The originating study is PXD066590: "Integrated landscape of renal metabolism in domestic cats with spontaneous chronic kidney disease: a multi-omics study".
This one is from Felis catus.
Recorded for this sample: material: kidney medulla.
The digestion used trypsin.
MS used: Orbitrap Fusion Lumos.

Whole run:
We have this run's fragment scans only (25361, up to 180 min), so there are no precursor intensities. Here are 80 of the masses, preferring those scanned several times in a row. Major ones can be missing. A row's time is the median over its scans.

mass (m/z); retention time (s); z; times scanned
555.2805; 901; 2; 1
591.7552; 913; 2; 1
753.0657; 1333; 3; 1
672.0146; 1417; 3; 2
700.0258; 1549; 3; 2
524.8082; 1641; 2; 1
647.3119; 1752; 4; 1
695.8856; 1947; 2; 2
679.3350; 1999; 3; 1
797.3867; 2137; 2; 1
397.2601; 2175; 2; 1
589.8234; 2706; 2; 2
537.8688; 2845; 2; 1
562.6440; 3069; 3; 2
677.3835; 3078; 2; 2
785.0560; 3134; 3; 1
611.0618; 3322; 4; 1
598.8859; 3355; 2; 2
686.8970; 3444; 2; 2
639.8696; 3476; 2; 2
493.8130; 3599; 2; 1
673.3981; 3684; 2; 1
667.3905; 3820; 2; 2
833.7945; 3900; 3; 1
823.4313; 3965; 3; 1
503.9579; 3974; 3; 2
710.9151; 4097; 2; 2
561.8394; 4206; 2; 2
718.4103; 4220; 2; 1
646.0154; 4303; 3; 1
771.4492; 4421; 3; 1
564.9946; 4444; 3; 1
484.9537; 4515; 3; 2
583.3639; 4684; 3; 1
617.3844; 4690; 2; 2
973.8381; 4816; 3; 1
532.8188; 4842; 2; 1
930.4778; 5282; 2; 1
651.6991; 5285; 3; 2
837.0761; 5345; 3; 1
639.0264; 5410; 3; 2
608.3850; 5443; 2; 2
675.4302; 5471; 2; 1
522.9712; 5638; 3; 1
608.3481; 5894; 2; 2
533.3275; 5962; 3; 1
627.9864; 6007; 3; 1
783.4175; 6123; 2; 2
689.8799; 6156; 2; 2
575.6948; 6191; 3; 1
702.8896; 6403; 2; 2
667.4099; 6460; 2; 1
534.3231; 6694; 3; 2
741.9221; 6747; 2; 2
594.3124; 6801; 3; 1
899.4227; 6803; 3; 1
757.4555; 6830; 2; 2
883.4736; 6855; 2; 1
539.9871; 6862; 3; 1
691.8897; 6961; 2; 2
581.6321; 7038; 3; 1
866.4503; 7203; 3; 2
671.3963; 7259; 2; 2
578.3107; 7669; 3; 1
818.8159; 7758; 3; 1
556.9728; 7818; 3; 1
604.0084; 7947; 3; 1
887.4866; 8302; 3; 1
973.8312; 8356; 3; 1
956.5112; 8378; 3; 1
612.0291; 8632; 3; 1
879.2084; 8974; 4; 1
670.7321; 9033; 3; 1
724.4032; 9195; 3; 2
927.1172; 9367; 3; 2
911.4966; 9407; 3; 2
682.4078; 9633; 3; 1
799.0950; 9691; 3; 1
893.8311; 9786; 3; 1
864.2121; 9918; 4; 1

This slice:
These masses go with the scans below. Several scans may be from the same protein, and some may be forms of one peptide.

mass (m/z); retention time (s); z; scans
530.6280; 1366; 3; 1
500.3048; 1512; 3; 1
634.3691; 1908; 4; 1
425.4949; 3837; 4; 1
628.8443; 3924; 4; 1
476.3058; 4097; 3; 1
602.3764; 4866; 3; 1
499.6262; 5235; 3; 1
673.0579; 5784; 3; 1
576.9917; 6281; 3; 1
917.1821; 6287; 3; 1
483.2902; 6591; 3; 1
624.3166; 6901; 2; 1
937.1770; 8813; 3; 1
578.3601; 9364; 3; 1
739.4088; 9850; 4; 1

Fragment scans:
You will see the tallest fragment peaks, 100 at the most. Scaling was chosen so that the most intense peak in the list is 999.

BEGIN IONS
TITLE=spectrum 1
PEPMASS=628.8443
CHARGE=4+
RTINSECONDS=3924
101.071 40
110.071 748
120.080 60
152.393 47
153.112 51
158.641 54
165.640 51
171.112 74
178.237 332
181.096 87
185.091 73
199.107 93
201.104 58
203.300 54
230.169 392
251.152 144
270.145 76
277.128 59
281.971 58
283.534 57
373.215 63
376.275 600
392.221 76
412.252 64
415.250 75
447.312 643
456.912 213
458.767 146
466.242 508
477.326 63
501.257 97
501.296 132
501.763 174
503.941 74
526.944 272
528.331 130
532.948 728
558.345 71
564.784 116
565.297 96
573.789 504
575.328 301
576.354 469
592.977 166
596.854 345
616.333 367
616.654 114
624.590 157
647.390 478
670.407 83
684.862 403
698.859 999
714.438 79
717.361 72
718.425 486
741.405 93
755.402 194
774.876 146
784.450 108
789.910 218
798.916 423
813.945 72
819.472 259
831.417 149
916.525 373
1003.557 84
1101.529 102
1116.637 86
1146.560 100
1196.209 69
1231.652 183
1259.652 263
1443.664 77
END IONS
Peak identities: y1 +K[TMT6plex] = 376.275 | y2 +A = 447.312 | y3 +E = 576.354 | y4 +A = 647.390 | y5 +A = 718.425 | y6 +T = 819.472 | y7 +P = 916.525 | y7^2 = 458.767 | y8 +S = 1003.557 | y9 +L = 1116.637 | b2 +[TMT6plex]-RD = 501.296 | b2^2 = 251.152 | b4^2 +PF = 373.215 | b6^2 +QE = 501.763 | b8 +SG = 1146.560 | b8^2 = 573.789 | b9 +L = 1259.652 | b10^2 +H = 698.859 | b10^3 = 466.242 | b11^2 +L = 755.402 | b11^3 = 503.941 | b12^2 +S = 798.916 | b12^3 = 532.948 | b13^3 +P = 565.297 | y3-18 = 558.345 | b8-18^2 = 564.784 | b12-18^2 = 789.910 | a9 = 1231.652 | prec-17^4 = 624.590 | internal GL = 171.112 | internal PT-18 = 181.096 | internal SP = 185.091 | internal PT = 199.107 | internal PTA = 270.145 | Q immonium = 101.071 | H immonium = 110.071 | F immonium = 120.080 | cleaved tag = 230.169
Sequences that fit: {"[TMT6plex]-RDPFQESGLHLSPTAAEAK[TMT6plex]": 0.99}
From: NHERF family PDZ scaffold protein 2 (NHERF2, A0ABI7W9G7)

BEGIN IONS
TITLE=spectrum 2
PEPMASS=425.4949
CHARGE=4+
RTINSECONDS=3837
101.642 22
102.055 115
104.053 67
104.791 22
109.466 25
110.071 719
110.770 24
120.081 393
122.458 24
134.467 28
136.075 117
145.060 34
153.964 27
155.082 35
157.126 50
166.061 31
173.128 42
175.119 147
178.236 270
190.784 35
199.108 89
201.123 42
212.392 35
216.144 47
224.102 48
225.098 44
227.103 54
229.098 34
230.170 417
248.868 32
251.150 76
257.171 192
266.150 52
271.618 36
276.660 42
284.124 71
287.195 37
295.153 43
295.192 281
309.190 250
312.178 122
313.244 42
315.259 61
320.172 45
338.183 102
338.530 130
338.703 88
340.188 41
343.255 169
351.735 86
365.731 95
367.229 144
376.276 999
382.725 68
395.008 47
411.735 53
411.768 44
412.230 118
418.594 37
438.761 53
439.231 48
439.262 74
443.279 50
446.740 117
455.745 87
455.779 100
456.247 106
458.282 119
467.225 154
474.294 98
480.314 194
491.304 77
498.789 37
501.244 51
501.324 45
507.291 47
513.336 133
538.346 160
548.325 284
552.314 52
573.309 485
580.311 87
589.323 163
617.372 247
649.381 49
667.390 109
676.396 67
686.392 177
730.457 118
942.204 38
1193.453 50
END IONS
Peak identities: y1 +K[TMT6plex] = 376.276 | y2 +H = 513.336 | y2^2 = 257.171 | y3 +Y = 676.396 | y3^2 = 338.703 | y5^2 +SL = 438.761 | y6^2 +H = 507.291 | y6^3 = 338.530 | b1 +[TMT6plex]-L = 343.255 | b2 +D = 458.282 | b3 +D = 573.309 | b4 +L = 686.392 | b5^2 +H = 412.230 | b6^2 +S = 455.745 | b6-18^2 = 446.740 | a1 = 315.259 | internal LHS-18 = 320.172 | internal LHS = 338.183 | internal HSLY = 501.244 | H immonium = 110.071 | Y immonium = 136.075 | cleaved tag = 230.170
Sequences that fit: {"[TMT6plex]-LDDLHSLYHK[TMT6plex]": 0.99}
From: PDZ domain-containing protein (GOPC, A0ABI7XD57)

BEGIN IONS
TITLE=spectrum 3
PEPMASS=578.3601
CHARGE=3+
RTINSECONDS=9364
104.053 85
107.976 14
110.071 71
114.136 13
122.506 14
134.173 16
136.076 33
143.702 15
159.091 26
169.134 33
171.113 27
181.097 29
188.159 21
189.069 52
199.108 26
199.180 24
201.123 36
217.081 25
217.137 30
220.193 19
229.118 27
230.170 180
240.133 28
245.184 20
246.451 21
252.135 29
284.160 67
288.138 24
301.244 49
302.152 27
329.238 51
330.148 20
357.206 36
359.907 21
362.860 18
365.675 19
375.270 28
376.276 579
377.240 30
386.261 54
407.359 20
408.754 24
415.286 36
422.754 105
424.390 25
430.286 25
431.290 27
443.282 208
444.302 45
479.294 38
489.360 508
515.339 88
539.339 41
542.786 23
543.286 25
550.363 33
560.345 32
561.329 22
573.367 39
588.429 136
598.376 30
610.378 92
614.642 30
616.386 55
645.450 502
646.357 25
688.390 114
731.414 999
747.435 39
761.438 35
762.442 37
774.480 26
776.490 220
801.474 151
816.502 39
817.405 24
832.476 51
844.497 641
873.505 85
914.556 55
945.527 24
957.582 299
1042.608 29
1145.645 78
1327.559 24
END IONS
Peak identities: y1 +K[TMT6plex] = 376.276 | y2 +L = 489.360 | y2^2 = 245.184 | y3 +V = 588.429 | y4 +G = 645.450 | y5 +M = 776.490 | b2 +[TMT6plex]-TL = 444.302 | b3 +A = 515.339 | b4 +T = 616.386 | b5 +D = 731.414 | b6 +I = 844.497 | b7 +L = 957.582 | b9 +MG = 1145.645 | b4-18 = 598.376 | a6 = 816.502 | internal MG = 189.069 | internal DI-28 = 201.123 | internal TD = 217.081 | internal DI = 229.118 | internal MGV = 288.138 | internal LMG = 302.152 | M immonium = 104.053 | cleaved tag = 230.170
Sequences that fit: {"[TMT6plex]-TLATDILMGVLK[TMT6plex]": 0.99}
From: RNA helicase (DHX15, A0ABI7YXM1)

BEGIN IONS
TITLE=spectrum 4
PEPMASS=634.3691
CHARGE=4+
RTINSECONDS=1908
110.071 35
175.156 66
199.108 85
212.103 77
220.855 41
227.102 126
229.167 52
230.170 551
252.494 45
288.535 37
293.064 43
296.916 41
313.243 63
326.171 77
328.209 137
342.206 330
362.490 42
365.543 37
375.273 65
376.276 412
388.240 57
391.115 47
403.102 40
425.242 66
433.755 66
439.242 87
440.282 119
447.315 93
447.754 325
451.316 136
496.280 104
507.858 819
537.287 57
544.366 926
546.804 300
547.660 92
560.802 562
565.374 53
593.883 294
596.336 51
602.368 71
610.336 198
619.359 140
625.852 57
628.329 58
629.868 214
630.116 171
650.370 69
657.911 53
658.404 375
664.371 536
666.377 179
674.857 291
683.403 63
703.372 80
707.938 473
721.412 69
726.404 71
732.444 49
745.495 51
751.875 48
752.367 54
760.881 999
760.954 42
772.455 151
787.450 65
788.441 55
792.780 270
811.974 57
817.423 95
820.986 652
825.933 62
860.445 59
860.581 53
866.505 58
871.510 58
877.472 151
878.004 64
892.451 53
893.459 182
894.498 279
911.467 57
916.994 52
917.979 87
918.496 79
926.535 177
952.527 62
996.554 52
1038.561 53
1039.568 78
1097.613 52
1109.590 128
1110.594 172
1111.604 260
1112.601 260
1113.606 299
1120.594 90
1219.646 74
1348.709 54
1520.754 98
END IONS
Peak identities: y1 +K[TMT6plex] = 376.276 | y2 +A = 447.315 | y3 +P = 544.366 | y4^2 +K[TMT6plex] = 451.316 | y5^2 +L = 507.858 | y6^2 +D = 565.374 | y7^2 +G = 593.883 | y8^2 +E = 658.404 | y9^2 +V = 707.938 | y10^2 +E = 772.455 | y11^2 +P = 820.986 | y11^3 = 547.660 | y12^2 +N = 878.004 | y13^2 +P = 926.535 | b4 = 683.403 | b4^2 = 342.206 | b6 +PN = 894.498 | b6^2 = 447.754 | b7^2 +P = 496.280 | b8 +E = 1120.594 | b8^2 = 560.802 | b9^2 +V = 610.336 | b10 +E = 1348.709 | b10^2 = 674.857 | b11^2 +G = 703.372 | b12 +D = 1520.754 | b12^2 = 760.881 | b13^2 +L = 817.423 | b14^3 +K[TMT6plex] = 664.371 | y11-18^2 = 811.974 | b2-17 = 440.282 | b4-17 = 666.377 | b6-17 = 877.472 | b6-17^2 = 439.242 | b12-18^2 = 751.875 | b12-17^2 = 752.367 | a6 = 866.505 | prec-18^4 = 629.868 | prec-17^4 = 630.116 | internal PE-28 = 199.108 | internal PN = 212.103 | internal PE = 227.102 | internal PEV = 326.171 | cleaved tag = 230.170
Sequences that fit: {"[TMT6plex]-ARPEPNPEVEGDLK[TMT6plex]PAK[TMT6plex]": 0.99}
From: NADH dehydrogenase [ubiquinone] 1 alpha subcomplex subunit 8 (NDUFA8, A0ABI7XNX2)

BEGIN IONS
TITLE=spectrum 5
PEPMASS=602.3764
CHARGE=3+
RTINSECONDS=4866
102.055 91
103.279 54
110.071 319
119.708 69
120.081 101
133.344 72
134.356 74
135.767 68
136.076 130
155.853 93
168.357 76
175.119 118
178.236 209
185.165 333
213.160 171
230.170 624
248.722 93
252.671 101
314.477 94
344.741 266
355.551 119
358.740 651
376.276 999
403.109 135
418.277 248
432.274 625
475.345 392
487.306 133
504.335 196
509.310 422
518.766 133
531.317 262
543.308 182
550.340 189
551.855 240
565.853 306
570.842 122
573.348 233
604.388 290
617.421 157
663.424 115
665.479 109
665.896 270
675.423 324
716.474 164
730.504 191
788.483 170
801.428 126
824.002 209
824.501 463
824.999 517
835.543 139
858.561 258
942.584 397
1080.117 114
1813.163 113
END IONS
Peak identities: y1 +K[TMT6plex] = 376.276 | y2 +V = 475.345 | y3 +E = 604.388 | y4 +A = 675.423 | y7 +PGL = 942.584 | b2 +[TMT6plex]-K[TMT6plex]E = 716.474 | b2^2 = 358.740 | b3^2 +F = 432.274 | b5^2 +PG = 509.310 | b6^2 +L = 565.853 | b8^2 +AE = 665.896 | a3 = 835.543 | E immonium = 102.055 | F immonium = 120.081 | cleaved tag = 230.170
Sequences that fit: {"[TMT6plex]-K[TMT6plex]EFPGLAEVK[TMT6plex]": 0.99}
From: protein disulfide-isomerase (TXNDC5, A0ABI7XHH0)

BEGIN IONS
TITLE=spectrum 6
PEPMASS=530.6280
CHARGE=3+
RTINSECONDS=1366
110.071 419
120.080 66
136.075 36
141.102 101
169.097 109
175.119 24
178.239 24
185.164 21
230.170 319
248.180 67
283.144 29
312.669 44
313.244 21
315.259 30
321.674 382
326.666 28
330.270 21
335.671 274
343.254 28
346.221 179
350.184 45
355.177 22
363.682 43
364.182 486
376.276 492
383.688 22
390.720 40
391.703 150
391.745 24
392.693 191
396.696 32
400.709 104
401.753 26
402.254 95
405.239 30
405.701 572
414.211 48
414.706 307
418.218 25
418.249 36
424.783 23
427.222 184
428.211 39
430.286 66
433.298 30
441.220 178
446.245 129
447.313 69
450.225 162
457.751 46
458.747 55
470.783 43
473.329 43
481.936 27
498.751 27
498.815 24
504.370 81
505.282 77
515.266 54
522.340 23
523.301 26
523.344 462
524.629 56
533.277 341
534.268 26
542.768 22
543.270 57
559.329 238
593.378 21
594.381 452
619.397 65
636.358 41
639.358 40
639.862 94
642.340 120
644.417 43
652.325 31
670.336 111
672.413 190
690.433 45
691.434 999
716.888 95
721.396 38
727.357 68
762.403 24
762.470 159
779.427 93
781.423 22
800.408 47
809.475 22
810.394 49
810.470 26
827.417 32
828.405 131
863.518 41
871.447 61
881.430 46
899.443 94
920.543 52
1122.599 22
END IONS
Peak identities: y1 +K[TMT6plex] = 376.276 | y2 +F = 523.344 | y3 +A = 594.381 | y4 +P = 691.434 | y4^2 = 346.221 | y5 +A = 762.470 | y6 +T = 863.518 | y7 +G = 920.543 | b2 +[TMT6plex]-SE = 446.245 | b3 +S = 533.277 | b4 +H = 670.336 | b4^2 = 335.671 | b5 +G = 727.357 | b5^2 = 364.182 | b6 +T = 828.405 | b6^2 = 414.706 | b7 +A = 899.443 | b7^2 = 450.225 | b8^2 +P = 498.751 | b9^2 +A = 534.268 | b3-18 = 515.266 | b4-18 = 652.325 | b4-18^2 = 326.666 | b5-18^2 = 355.177 | b6-18 = 810.394 | b6-18^2 = 405.701 | b7-18 = 881.430 | b7-18^2 = 441.220 | a2 = 418.249 | a3 = 505.282 | a4 = 642.340 | a6 = 800.408 | a7 = 871.447 | prec-18^3 = 524.629 | internal AP-28 = 141.102 | internal AP = 169.097 | H immonium = 110.071 | F immonium = 120.080 | cleaved tag = 230.170
Sequences that fit: {"[TMT6plex]-SESHGTAPAFK[TMT6plex]": 0.99}
From: Myosin light chain kinase, smooth muscle (MYLK, A0ABI7XTJ0)

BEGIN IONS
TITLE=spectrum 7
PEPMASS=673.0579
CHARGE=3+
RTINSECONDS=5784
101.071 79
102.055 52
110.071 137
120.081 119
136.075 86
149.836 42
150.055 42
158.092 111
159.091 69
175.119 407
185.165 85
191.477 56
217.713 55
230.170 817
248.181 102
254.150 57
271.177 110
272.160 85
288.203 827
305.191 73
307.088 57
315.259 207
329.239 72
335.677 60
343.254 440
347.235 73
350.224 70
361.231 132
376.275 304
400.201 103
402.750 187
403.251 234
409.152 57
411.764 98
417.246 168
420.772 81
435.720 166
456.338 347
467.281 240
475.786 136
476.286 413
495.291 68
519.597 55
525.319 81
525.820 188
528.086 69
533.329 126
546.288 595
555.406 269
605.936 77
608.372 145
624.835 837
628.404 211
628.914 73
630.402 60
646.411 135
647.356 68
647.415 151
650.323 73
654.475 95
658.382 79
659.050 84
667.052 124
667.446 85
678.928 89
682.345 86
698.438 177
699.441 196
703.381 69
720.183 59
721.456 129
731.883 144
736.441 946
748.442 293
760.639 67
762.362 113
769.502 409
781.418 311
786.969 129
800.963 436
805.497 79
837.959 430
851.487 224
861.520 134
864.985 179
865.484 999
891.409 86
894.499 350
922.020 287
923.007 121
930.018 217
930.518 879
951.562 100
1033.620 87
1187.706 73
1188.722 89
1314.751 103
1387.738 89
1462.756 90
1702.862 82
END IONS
Peak identities: y1 +R = 175.119 | y2 +L = 288.203 | y3 +E = 417.246 | y4 +E = 546.288 | y6 +TD = 762.362 | y7 +E = 891.409 | y8^2 +K[TMT6plex] = 624.835 | y9^2 +D = 682.345 | y10 +V = 1462.756 | y10^2 = 731.883 | y11^2 +V = 781.418 | y12^2 +L = 837.959 | b1 +[TMT6plex]-L = 343.254 | b2 +L = 456.338 | b3 +V = 555.406 | b4 +V = 654.475 | b5 +D = 769.502 | b7^2 +K[TMT6plex]E = 628.404 | b8^2 +T = 678.928 | b9^2 +D = 736.441 | b10^2 +E = 800.963 | b11^2 +E = 865.484 | b12^2 +L = 922.020 | y1-17 = 158.092 | y2-17 = 271.177 | a1 = 315.259 | prec-18^3 = 667.052 | internal DK[TMT6plex]ET = 703.381 | E immonium = 102.055 | cleaved tag = 230.170
Sequences that fit: {"[TMT6plex]-LLVVDK[TMT6plex]ETDEELR": 0.99}
From: NHERF family PDZ scaffold protein 2 (NHERF2, A0ABI7W9G7)

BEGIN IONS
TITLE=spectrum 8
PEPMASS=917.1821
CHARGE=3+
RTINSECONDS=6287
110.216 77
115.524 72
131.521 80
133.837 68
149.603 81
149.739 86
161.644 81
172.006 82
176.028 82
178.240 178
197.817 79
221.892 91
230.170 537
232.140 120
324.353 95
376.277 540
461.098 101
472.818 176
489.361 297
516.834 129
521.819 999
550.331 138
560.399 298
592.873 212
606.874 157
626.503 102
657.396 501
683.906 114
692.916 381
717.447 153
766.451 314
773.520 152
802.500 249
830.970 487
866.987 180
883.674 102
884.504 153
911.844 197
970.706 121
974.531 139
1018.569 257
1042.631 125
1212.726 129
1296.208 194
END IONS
Peak identities: y1 +K[TMT6plex] = 376.277 | y2 +I = 489.361 | y3 +A = 560.399 | y5 +NQ = 802.500 | y7 +TD = 1018.569 | b6 = 1042.631 | b6^2 = 521.819 | b7^2 +G = 550.331 | b8 +L = 1212.726 | b8^2 = 606.874 | b9^2 +T = 657.396 | b10^2 +A = 692.916 | b11^2 +F = 766.451 | b12^2 +E = 830.970 | b15^2 +ATD = 974.531 | b10-18^2 = 683.906 | cleaved tag = 230.170
Sequences that fit: {"[TMT6plex]-SVK[TMT6plex]GPDGLTAFEATDNQAIK[TMT6plex]": 0.99}
From: Myotrophin (MTPN, A0ABI7WJ49)

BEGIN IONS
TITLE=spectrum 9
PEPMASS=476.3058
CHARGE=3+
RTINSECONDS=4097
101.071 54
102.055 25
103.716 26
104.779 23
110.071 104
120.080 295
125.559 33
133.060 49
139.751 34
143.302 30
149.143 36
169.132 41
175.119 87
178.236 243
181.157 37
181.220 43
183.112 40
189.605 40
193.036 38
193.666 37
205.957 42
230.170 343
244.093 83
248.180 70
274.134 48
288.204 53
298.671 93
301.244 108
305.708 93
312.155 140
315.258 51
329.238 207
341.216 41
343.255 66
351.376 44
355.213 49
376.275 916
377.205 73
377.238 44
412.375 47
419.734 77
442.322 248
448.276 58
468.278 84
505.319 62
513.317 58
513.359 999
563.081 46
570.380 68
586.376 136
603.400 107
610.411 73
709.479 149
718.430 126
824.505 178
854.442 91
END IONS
Peak identities: y1 +K[TMT6plex] = 376.275 | y3 +QV = 603.400 | y4 +D = 718.430 | b1 +[TMT6plex]-V = 329.238 | b2 +I = 442.322 | b3 +A = 513.359 | b4 +P = 610.411 | b5 +V = 709.479 | b6 +D = 824.505 | y3-17 = 586.376 | a1 = 301.244 | internal DQ = 244.093 | internal PVD = 312.155 | Q immonium = 101.071 | cleaved tag = 230.170
Sequences that fit: {"[TMT6plex]-VIAPVDQVK[TMT6plex]": 0.99}
From: Platelet endothelial cell adhesion molecule (PECAM1, A0ABI7ZV61)

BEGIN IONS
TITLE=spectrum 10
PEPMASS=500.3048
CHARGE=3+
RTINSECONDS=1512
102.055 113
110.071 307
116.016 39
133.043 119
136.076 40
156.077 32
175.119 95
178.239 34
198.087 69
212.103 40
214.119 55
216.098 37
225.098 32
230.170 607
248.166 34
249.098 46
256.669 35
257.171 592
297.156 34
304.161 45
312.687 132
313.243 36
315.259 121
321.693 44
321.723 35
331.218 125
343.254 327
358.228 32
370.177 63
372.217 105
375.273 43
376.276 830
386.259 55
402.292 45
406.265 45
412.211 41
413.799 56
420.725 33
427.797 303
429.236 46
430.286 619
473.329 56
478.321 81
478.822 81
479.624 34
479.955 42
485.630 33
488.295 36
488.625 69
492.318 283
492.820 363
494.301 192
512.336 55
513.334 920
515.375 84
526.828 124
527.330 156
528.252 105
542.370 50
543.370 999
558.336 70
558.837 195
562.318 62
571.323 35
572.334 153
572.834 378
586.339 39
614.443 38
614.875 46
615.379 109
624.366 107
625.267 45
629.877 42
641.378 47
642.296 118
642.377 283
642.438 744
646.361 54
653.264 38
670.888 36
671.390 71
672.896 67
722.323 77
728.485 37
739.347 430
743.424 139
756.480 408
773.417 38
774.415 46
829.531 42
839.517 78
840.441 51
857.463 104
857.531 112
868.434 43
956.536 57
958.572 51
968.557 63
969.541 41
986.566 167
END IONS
Peak identities: y1 +K[TMT6plex] = 376.276 | y2 +H = 513.334 | y2^2 = 257.171 | y3 +E = 642.377 | y3^2 = 321.693 | y4 +T = 743.424 | y4^2 = 372.217 | y5 +N = 857.463 | y5^2 = 429.236 | y6 +V = 956.536 | b1 +[TMT6plex]-T = 331.218 | b2 +V = 430.286 | b3 +I = 543.370 | b4 +V = 642.438 | b5 +N = 756.480 | b6 +T = 857.531 | b7 +E = 986.566 | b8^2 +H = 562.318 | y3-18 = 624.366 | y3-18^2 = 312.687 | y5-17 = 840.441 | y5-17^2 = 420.725 | b6-18 = 839.517 | b7-18 = 968.557 | b7-17 = 969.541 | a2 = 402.292 | a3 = 515.375 | a4 = 614.443 | a5 = 728.485 | a6 = 829.531 | a7 = 958.572 | prec-18^3 = 494.301 | internal NT-18 = 198.087 | internal VN = 214.119 | internal NT = 216.098 | E immonium = 102.055 | H immonium = 110.071 | cleaved tag = 230.170
Sequences that fit: {"[TMT6plex]-TVIVNTEHK[TMT6plex]": 0.99}
From: Myosin light chain kinase, smooth muscle (MYLK, A0ABI7XTJ0)

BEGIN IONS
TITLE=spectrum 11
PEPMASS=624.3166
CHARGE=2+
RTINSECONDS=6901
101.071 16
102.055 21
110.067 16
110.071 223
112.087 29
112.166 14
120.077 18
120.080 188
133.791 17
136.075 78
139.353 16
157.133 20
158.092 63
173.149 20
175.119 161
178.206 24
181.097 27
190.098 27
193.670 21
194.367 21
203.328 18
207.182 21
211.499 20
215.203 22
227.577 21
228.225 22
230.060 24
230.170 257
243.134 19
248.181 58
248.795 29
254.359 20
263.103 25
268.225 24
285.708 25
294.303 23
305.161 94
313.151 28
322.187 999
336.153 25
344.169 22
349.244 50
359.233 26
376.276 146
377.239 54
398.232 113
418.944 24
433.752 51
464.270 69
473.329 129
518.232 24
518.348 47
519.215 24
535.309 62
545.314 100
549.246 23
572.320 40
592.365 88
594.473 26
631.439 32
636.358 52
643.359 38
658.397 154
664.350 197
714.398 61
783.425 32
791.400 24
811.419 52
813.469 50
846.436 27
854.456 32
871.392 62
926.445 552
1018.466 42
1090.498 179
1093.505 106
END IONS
Peak identities: y1 +R = 175.119 | y2 +F = 322.187 | y7 = 871.392 | b1 +[TMT6plex]-F = 377.239 | b2 +S = 464.270 | b3 +A = 535.309 | b4 +E = 664.350 | b5 +F = 811.419 | b6 +D = 926.445 | y1-17 = 158.092 | y2-17 = 305.161 | a1 = 349.244 | a4 = 636.358 | a5 = 783.425 | internal FD = 263.103 | E immonium = 102.055 | R-17 immonium = 112.087 | F immonium = 120.080 | cleaved tag = 230.170
Sequences that fit: {"[TMT6plex]-FSAEFDFR": 0.99}
From: Vitamin K-dependent protein S (PROS1, A0ABI7XN73)

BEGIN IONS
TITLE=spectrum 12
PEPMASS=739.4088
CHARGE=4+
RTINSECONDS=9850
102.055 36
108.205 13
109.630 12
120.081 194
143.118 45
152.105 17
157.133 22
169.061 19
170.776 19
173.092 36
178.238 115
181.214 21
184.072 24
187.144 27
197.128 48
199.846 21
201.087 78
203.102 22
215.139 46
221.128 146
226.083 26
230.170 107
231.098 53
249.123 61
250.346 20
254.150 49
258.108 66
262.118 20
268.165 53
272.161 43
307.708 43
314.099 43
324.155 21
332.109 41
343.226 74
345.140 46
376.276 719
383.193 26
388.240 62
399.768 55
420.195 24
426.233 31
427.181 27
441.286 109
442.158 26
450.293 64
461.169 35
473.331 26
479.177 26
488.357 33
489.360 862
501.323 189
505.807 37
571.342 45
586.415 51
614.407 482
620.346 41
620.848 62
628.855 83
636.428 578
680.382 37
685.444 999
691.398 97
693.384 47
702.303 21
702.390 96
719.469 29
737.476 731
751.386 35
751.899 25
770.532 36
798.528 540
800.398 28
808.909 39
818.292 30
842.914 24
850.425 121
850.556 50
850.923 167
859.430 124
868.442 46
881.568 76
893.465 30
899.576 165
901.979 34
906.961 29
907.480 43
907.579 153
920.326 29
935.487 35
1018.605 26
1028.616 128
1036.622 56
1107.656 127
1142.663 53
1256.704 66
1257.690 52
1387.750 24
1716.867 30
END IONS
Peak identities: y1 +K[TMT6plex] = 376.276 | y2 +I = 489.360 | y3 +F = 636.428 | y4 +T = 737.476 | y5 +I = 850.556 | y6 +G = 907.579 | y7 +E = 1036.622 | y8 +A = 1107.656 | b2 +[TMT6plex]-GT = 388.240 | b3 +L = 501.323 | b4 +L = 614.407 | b5 +A = 685.444 | b6 +L = 798.528 | b7 +T = 899.576 | b8 +E = 1028.616 | b9 +N = 1142.663 | b10 +N = 1256.704 | y4-18 = 719.469 | y7-18 = 1018.605 | b7-18 = 881.568 | b14-18 = 1716.867 | a3 = 473.331 | a4 = 586.415 | a6 = 770.532 | internal AE-28 = 173.092 | internal TL-28 = 187.144 | internal TL-18 = 197.128 | internal AE = 201.087 | internal TE-28 = 203.102 | internal TL = 215.139 | internal TF-28 = 221.128 | internal TE = 231.098 | internal TF = 249.123 | internal GIT-18 = 254.150 | internal AEG = 258.108 | internal NF = 262.118 | internal GIT = 272.161 | internal DDT-18 = 314.099 | internal DDT = 332.109 | internal TEN = 345.140 | internal FDDT = 479.177 | E immonium = 102.055 | F immonium = 120.081 | cleaved tag = 230.170
Sequences that fit: {"[TMT6plex]-GTLLALTENNFDDTIAEGITFIK[TMT6plex]": 0.99}
From: protein disulfide-isomerase (TXNDC5, A0ABI7XHH0)

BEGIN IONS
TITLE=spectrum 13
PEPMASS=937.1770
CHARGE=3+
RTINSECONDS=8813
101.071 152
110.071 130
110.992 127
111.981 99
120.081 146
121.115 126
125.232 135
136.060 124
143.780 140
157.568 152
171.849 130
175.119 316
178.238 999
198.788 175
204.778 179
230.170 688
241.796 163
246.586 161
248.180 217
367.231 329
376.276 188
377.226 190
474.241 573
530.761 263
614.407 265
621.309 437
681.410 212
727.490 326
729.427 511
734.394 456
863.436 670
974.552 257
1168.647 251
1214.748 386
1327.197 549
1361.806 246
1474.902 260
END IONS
Peak identities: y1 +R = 175.119 | y7 = 729.427 | y10 +GAK[TMT6plex] = 1214.748 | y11 +F = 1361.806 | y11^2 = 681.410 | y12 +L = 1474.902 | y19^2 = 1168.647 | b2 +[TMT6plex]-ED = 474.241 | b3 +F = 621.309 | b4 +L = 734.394 | b5 +E = 863.436 | Q immonium = 101.071 | F immonium = 120.081 | cleaved tag = 230.170
Sequences that fit: {"[TMT6plex]-EDFLEQSEQLFGAK[TMT6plex]PVSLTGR": 0.90}
From: Serpin domain-containing protein (SERPINF2, A0ABI8AJH7)

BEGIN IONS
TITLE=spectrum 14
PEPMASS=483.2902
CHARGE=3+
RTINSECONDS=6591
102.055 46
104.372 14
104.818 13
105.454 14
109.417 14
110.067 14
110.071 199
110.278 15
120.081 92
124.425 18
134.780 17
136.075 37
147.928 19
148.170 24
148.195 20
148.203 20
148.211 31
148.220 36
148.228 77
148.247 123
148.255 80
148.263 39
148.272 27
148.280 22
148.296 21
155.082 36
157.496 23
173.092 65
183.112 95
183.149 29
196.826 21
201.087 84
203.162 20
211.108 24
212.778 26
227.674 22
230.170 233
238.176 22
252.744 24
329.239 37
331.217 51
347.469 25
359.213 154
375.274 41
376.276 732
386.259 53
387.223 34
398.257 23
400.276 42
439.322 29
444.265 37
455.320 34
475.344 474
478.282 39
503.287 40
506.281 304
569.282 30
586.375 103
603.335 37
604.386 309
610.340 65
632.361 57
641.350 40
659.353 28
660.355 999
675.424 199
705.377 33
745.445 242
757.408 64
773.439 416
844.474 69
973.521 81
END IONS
Compared with scan 5, this peptide measures about 357.26 Da lighter. Shared peaks include that scan's y1, y2, y3 and y4. Shifted by that mass: scan 5's b2 to 359.213 (b1 here).
Peak identities: y1 +K[TMT6plex] = 376.276 | y2 +V = 475.344 | y2^2 = 238.176 | y3 +E = 604.386 | y4 +A = 675.424 | b1 +[TMT6plex]-E = 359.213 | b2 +F = 506.281 | b3 +P = 603.335 | b4 +G = 660.355 | b5 +L = 773.439 | b6 +A = 844.474 | b7 +E = 973.521 | y3-18 = 586.375 | a1 = 331.217 | a2 = 478.282 | a4 = 632.361 | a5 = 745.445 | internal PG = 155.082 | internal AE-28 = 173.092 | internal AE = 201.087 | E immonium = 102.055 | F immonium = 120.081 | cleaved tag = 230.170
Sequences that fit: {"[TMT6plex]-EFPGLAEVK[TMT6plex]": 0.99}
From: protein disulfide-isomerase (TXNDC5, A0ABI7XHH0)

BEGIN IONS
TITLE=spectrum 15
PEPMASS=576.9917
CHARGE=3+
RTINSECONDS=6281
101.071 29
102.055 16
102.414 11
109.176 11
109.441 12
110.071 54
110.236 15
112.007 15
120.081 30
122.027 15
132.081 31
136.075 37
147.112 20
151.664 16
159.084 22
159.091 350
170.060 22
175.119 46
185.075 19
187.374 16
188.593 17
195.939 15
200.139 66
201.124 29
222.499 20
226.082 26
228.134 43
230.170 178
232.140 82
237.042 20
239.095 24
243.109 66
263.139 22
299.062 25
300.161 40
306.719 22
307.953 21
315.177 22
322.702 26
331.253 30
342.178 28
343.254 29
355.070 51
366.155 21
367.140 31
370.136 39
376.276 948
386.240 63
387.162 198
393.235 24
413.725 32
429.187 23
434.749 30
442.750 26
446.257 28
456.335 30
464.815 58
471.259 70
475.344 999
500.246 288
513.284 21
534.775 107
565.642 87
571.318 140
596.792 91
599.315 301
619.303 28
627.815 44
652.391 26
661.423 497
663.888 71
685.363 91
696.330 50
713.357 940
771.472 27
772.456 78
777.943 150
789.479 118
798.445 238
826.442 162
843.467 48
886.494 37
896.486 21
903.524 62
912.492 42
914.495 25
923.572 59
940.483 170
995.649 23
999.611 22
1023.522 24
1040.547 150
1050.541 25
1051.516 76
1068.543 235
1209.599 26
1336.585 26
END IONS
Peak identities: y1 +K[TMT6plex] = 376.276 | y2 +V = 475.344 | y3 +W = 661.423 | y4 +Q = 789.479 | y5 +N = 903.524 | b3 +RDD = 387.162 | b4 +L = 500.246 | b5 +V = 599.315 | b5^2 = 300.161 | b6 +N = 713.357 | b7 +I = 826.442 | b7^2 = 413.725 | b8 +N = 940.483 | b9 +Q = 1068.543 | b9^2 = 534.775 | b10^2 +W = 627.815 | y3-17^2 = 322.702 | y4-18 = 771.472 | y4-17 = 772.456 | y5-17 = 886.494 | b3-17 = 370.136 | b6-17 = 696.330 | b9-18 = 1050.541 | b9-17 = 1051.516 | b10-17^2 = 619.303 | a6 = 685.363 | a7 = 798.445 | a8 = 912.492 | a9 = 1040.547 | prec-17^3 = 571.318 | internal NI-28 = 200.139 | internal NI = 228.134 | internal NQ = 243.109 | internal NIN = 342.178 | internal NQW = 429.187 | Q immonium = 101.071 | W immonium = 159.091 | cleaved tag = 230.170
Sequences that fit: {"RDDLVNINQWVK[TMT6plex]": 0.99}
From: Serpin domain-containing protein (SERPINF2, A0ABI8AJH7)

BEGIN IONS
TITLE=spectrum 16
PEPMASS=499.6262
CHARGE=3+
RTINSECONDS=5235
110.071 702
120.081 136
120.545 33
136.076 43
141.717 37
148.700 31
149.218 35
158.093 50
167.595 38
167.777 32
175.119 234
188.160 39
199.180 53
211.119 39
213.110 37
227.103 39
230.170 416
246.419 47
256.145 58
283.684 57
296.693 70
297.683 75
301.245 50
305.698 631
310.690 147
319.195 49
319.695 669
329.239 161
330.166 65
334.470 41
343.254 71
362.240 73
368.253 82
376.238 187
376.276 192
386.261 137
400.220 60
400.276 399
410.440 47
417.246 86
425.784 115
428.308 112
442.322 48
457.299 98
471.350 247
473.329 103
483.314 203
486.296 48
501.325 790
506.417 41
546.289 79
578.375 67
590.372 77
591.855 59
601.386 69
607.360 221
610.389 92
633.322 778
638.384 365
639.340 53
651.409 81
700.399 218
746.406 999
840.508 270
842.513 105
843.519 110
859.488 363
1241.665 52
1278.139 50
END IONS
Peak identities: y1 +R = 175.119 | y3 +LE = 417.246 | y4 +E = 546.289 | y5 +S = 633.322 | y6 +L = 746.406 | y7 +L = 859.488 | b1 +[TMT6plex]-V = 329.239 | b2 +A = 400.276 | b3 +T = 501.325 | b4 +H = 638.384 | b4^2 = 319.695 | b5^2 +L = 376.238 | y1-17 = 158.093 | y3-17 = 400.220 | b3-18 = 483.314 | b4-18^2 = 310.690 | a1 = 301.245 | a3 = 473.329 | a4 = 610.389 | internal LSE = 330.166 | H immonium = 110.071 | cleaved tag = 230.170
Sequences that fit: {"[TMT6plex]-VATHLLSELER": 0.99}
From: Adhesion G protein-coupled receptor E5 (ADGRE1, A0ABI8AS67)

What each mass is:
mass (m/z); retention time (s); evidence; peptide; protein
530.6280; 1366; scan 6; [TMT6plex]-SESHGTAPAFK[TMT6plex]; MYLK
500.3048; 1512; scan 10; [TMT6plex]-TVIVNTEHK[TMT6plex]; MYLK
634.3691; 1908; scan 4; [TMT6plex]-ARPEPNPEVEGDLK[TMT6plex]PAK[TMT6plex]; NDUFA8
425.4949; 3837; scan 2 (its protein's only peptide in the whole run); [TMT6plex]-LDDLHSLYHK[TMT6plex]; GOPC (rests on one peptide)
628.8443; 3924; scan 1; [TMT6plex]-RDPFQESGLHLSPTAAEAK[TMT6plex]; NHERF2
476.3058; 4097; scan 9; [TMT6plex]-VIAPVDQVK[TMT6plex]; PECAM1
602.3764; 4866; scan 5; [TMT6plex]-K[TMT6plex]EFPGLAEVK[TMT6plex]; TXNDC5
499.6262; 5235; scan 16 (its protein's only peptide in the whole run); [TMT6plex]-VATHLLSELER; ADGRE1 (rests on one peptide)
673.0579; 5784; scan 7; [TMT6plex]-LLVVDK[TMT6plex]ETDEELR; NHERF2
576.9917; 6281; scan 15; RDDLVNINQWVK[TMT6plex]; SERPINF2
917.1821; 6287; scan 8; [TMT6plex]-SVK[TMT6plex]GPDGLTAFEATDNQAIK[TMT6plex]; MTPN
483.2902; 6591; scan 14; [TMT6plex]-EFPGLAEVK[TMT6plex]; TXNDC5
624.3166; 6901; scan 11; [TMT6plex]-FSAEFDFR; PROS1
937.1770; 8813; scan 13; [TMT6plex]-EDFLEQSEQLFGAK[TMT6plex]PVSLTGR; SERPINF2
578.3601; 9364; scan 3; [TMT6plex]-TLATDILMGVLK[TMT6plex]; DHX15
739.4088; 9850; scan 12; [TMT6plex]-GTLLALTENNFDDTIAEGITFIK[TMT6plex]; TXNDC5

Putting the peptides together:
- Scans 1 and 7: 2 peptides of NHERF family PDZ scaffold protein 2 (NHERF2, A0ABI7W9G7). These scans cover residues 208-220 and 416-434 of its 461 residues.
- Scans 5, 12 and 14: 3 peptides of protein disulfide-isomerase (TXNDC5, A0ABI7XHH0). These scans cover residues 324-346 and 368-377 of its 434 residues.
- Scans 6 and 10: 2 peptides of Myosin light chain kinase, smooth muscle (MYLK, A0ABI7XTJ0). These scans cover residues 1222-1232 and 1582-1590 of its 2047 residues.
- Scans 13 and 15: 2 peptides of Serpin domain-containing protein (SERPINF2, A0ABI8AJH7). These scans cover residues 184-204 and 206-217 of its 499 residues.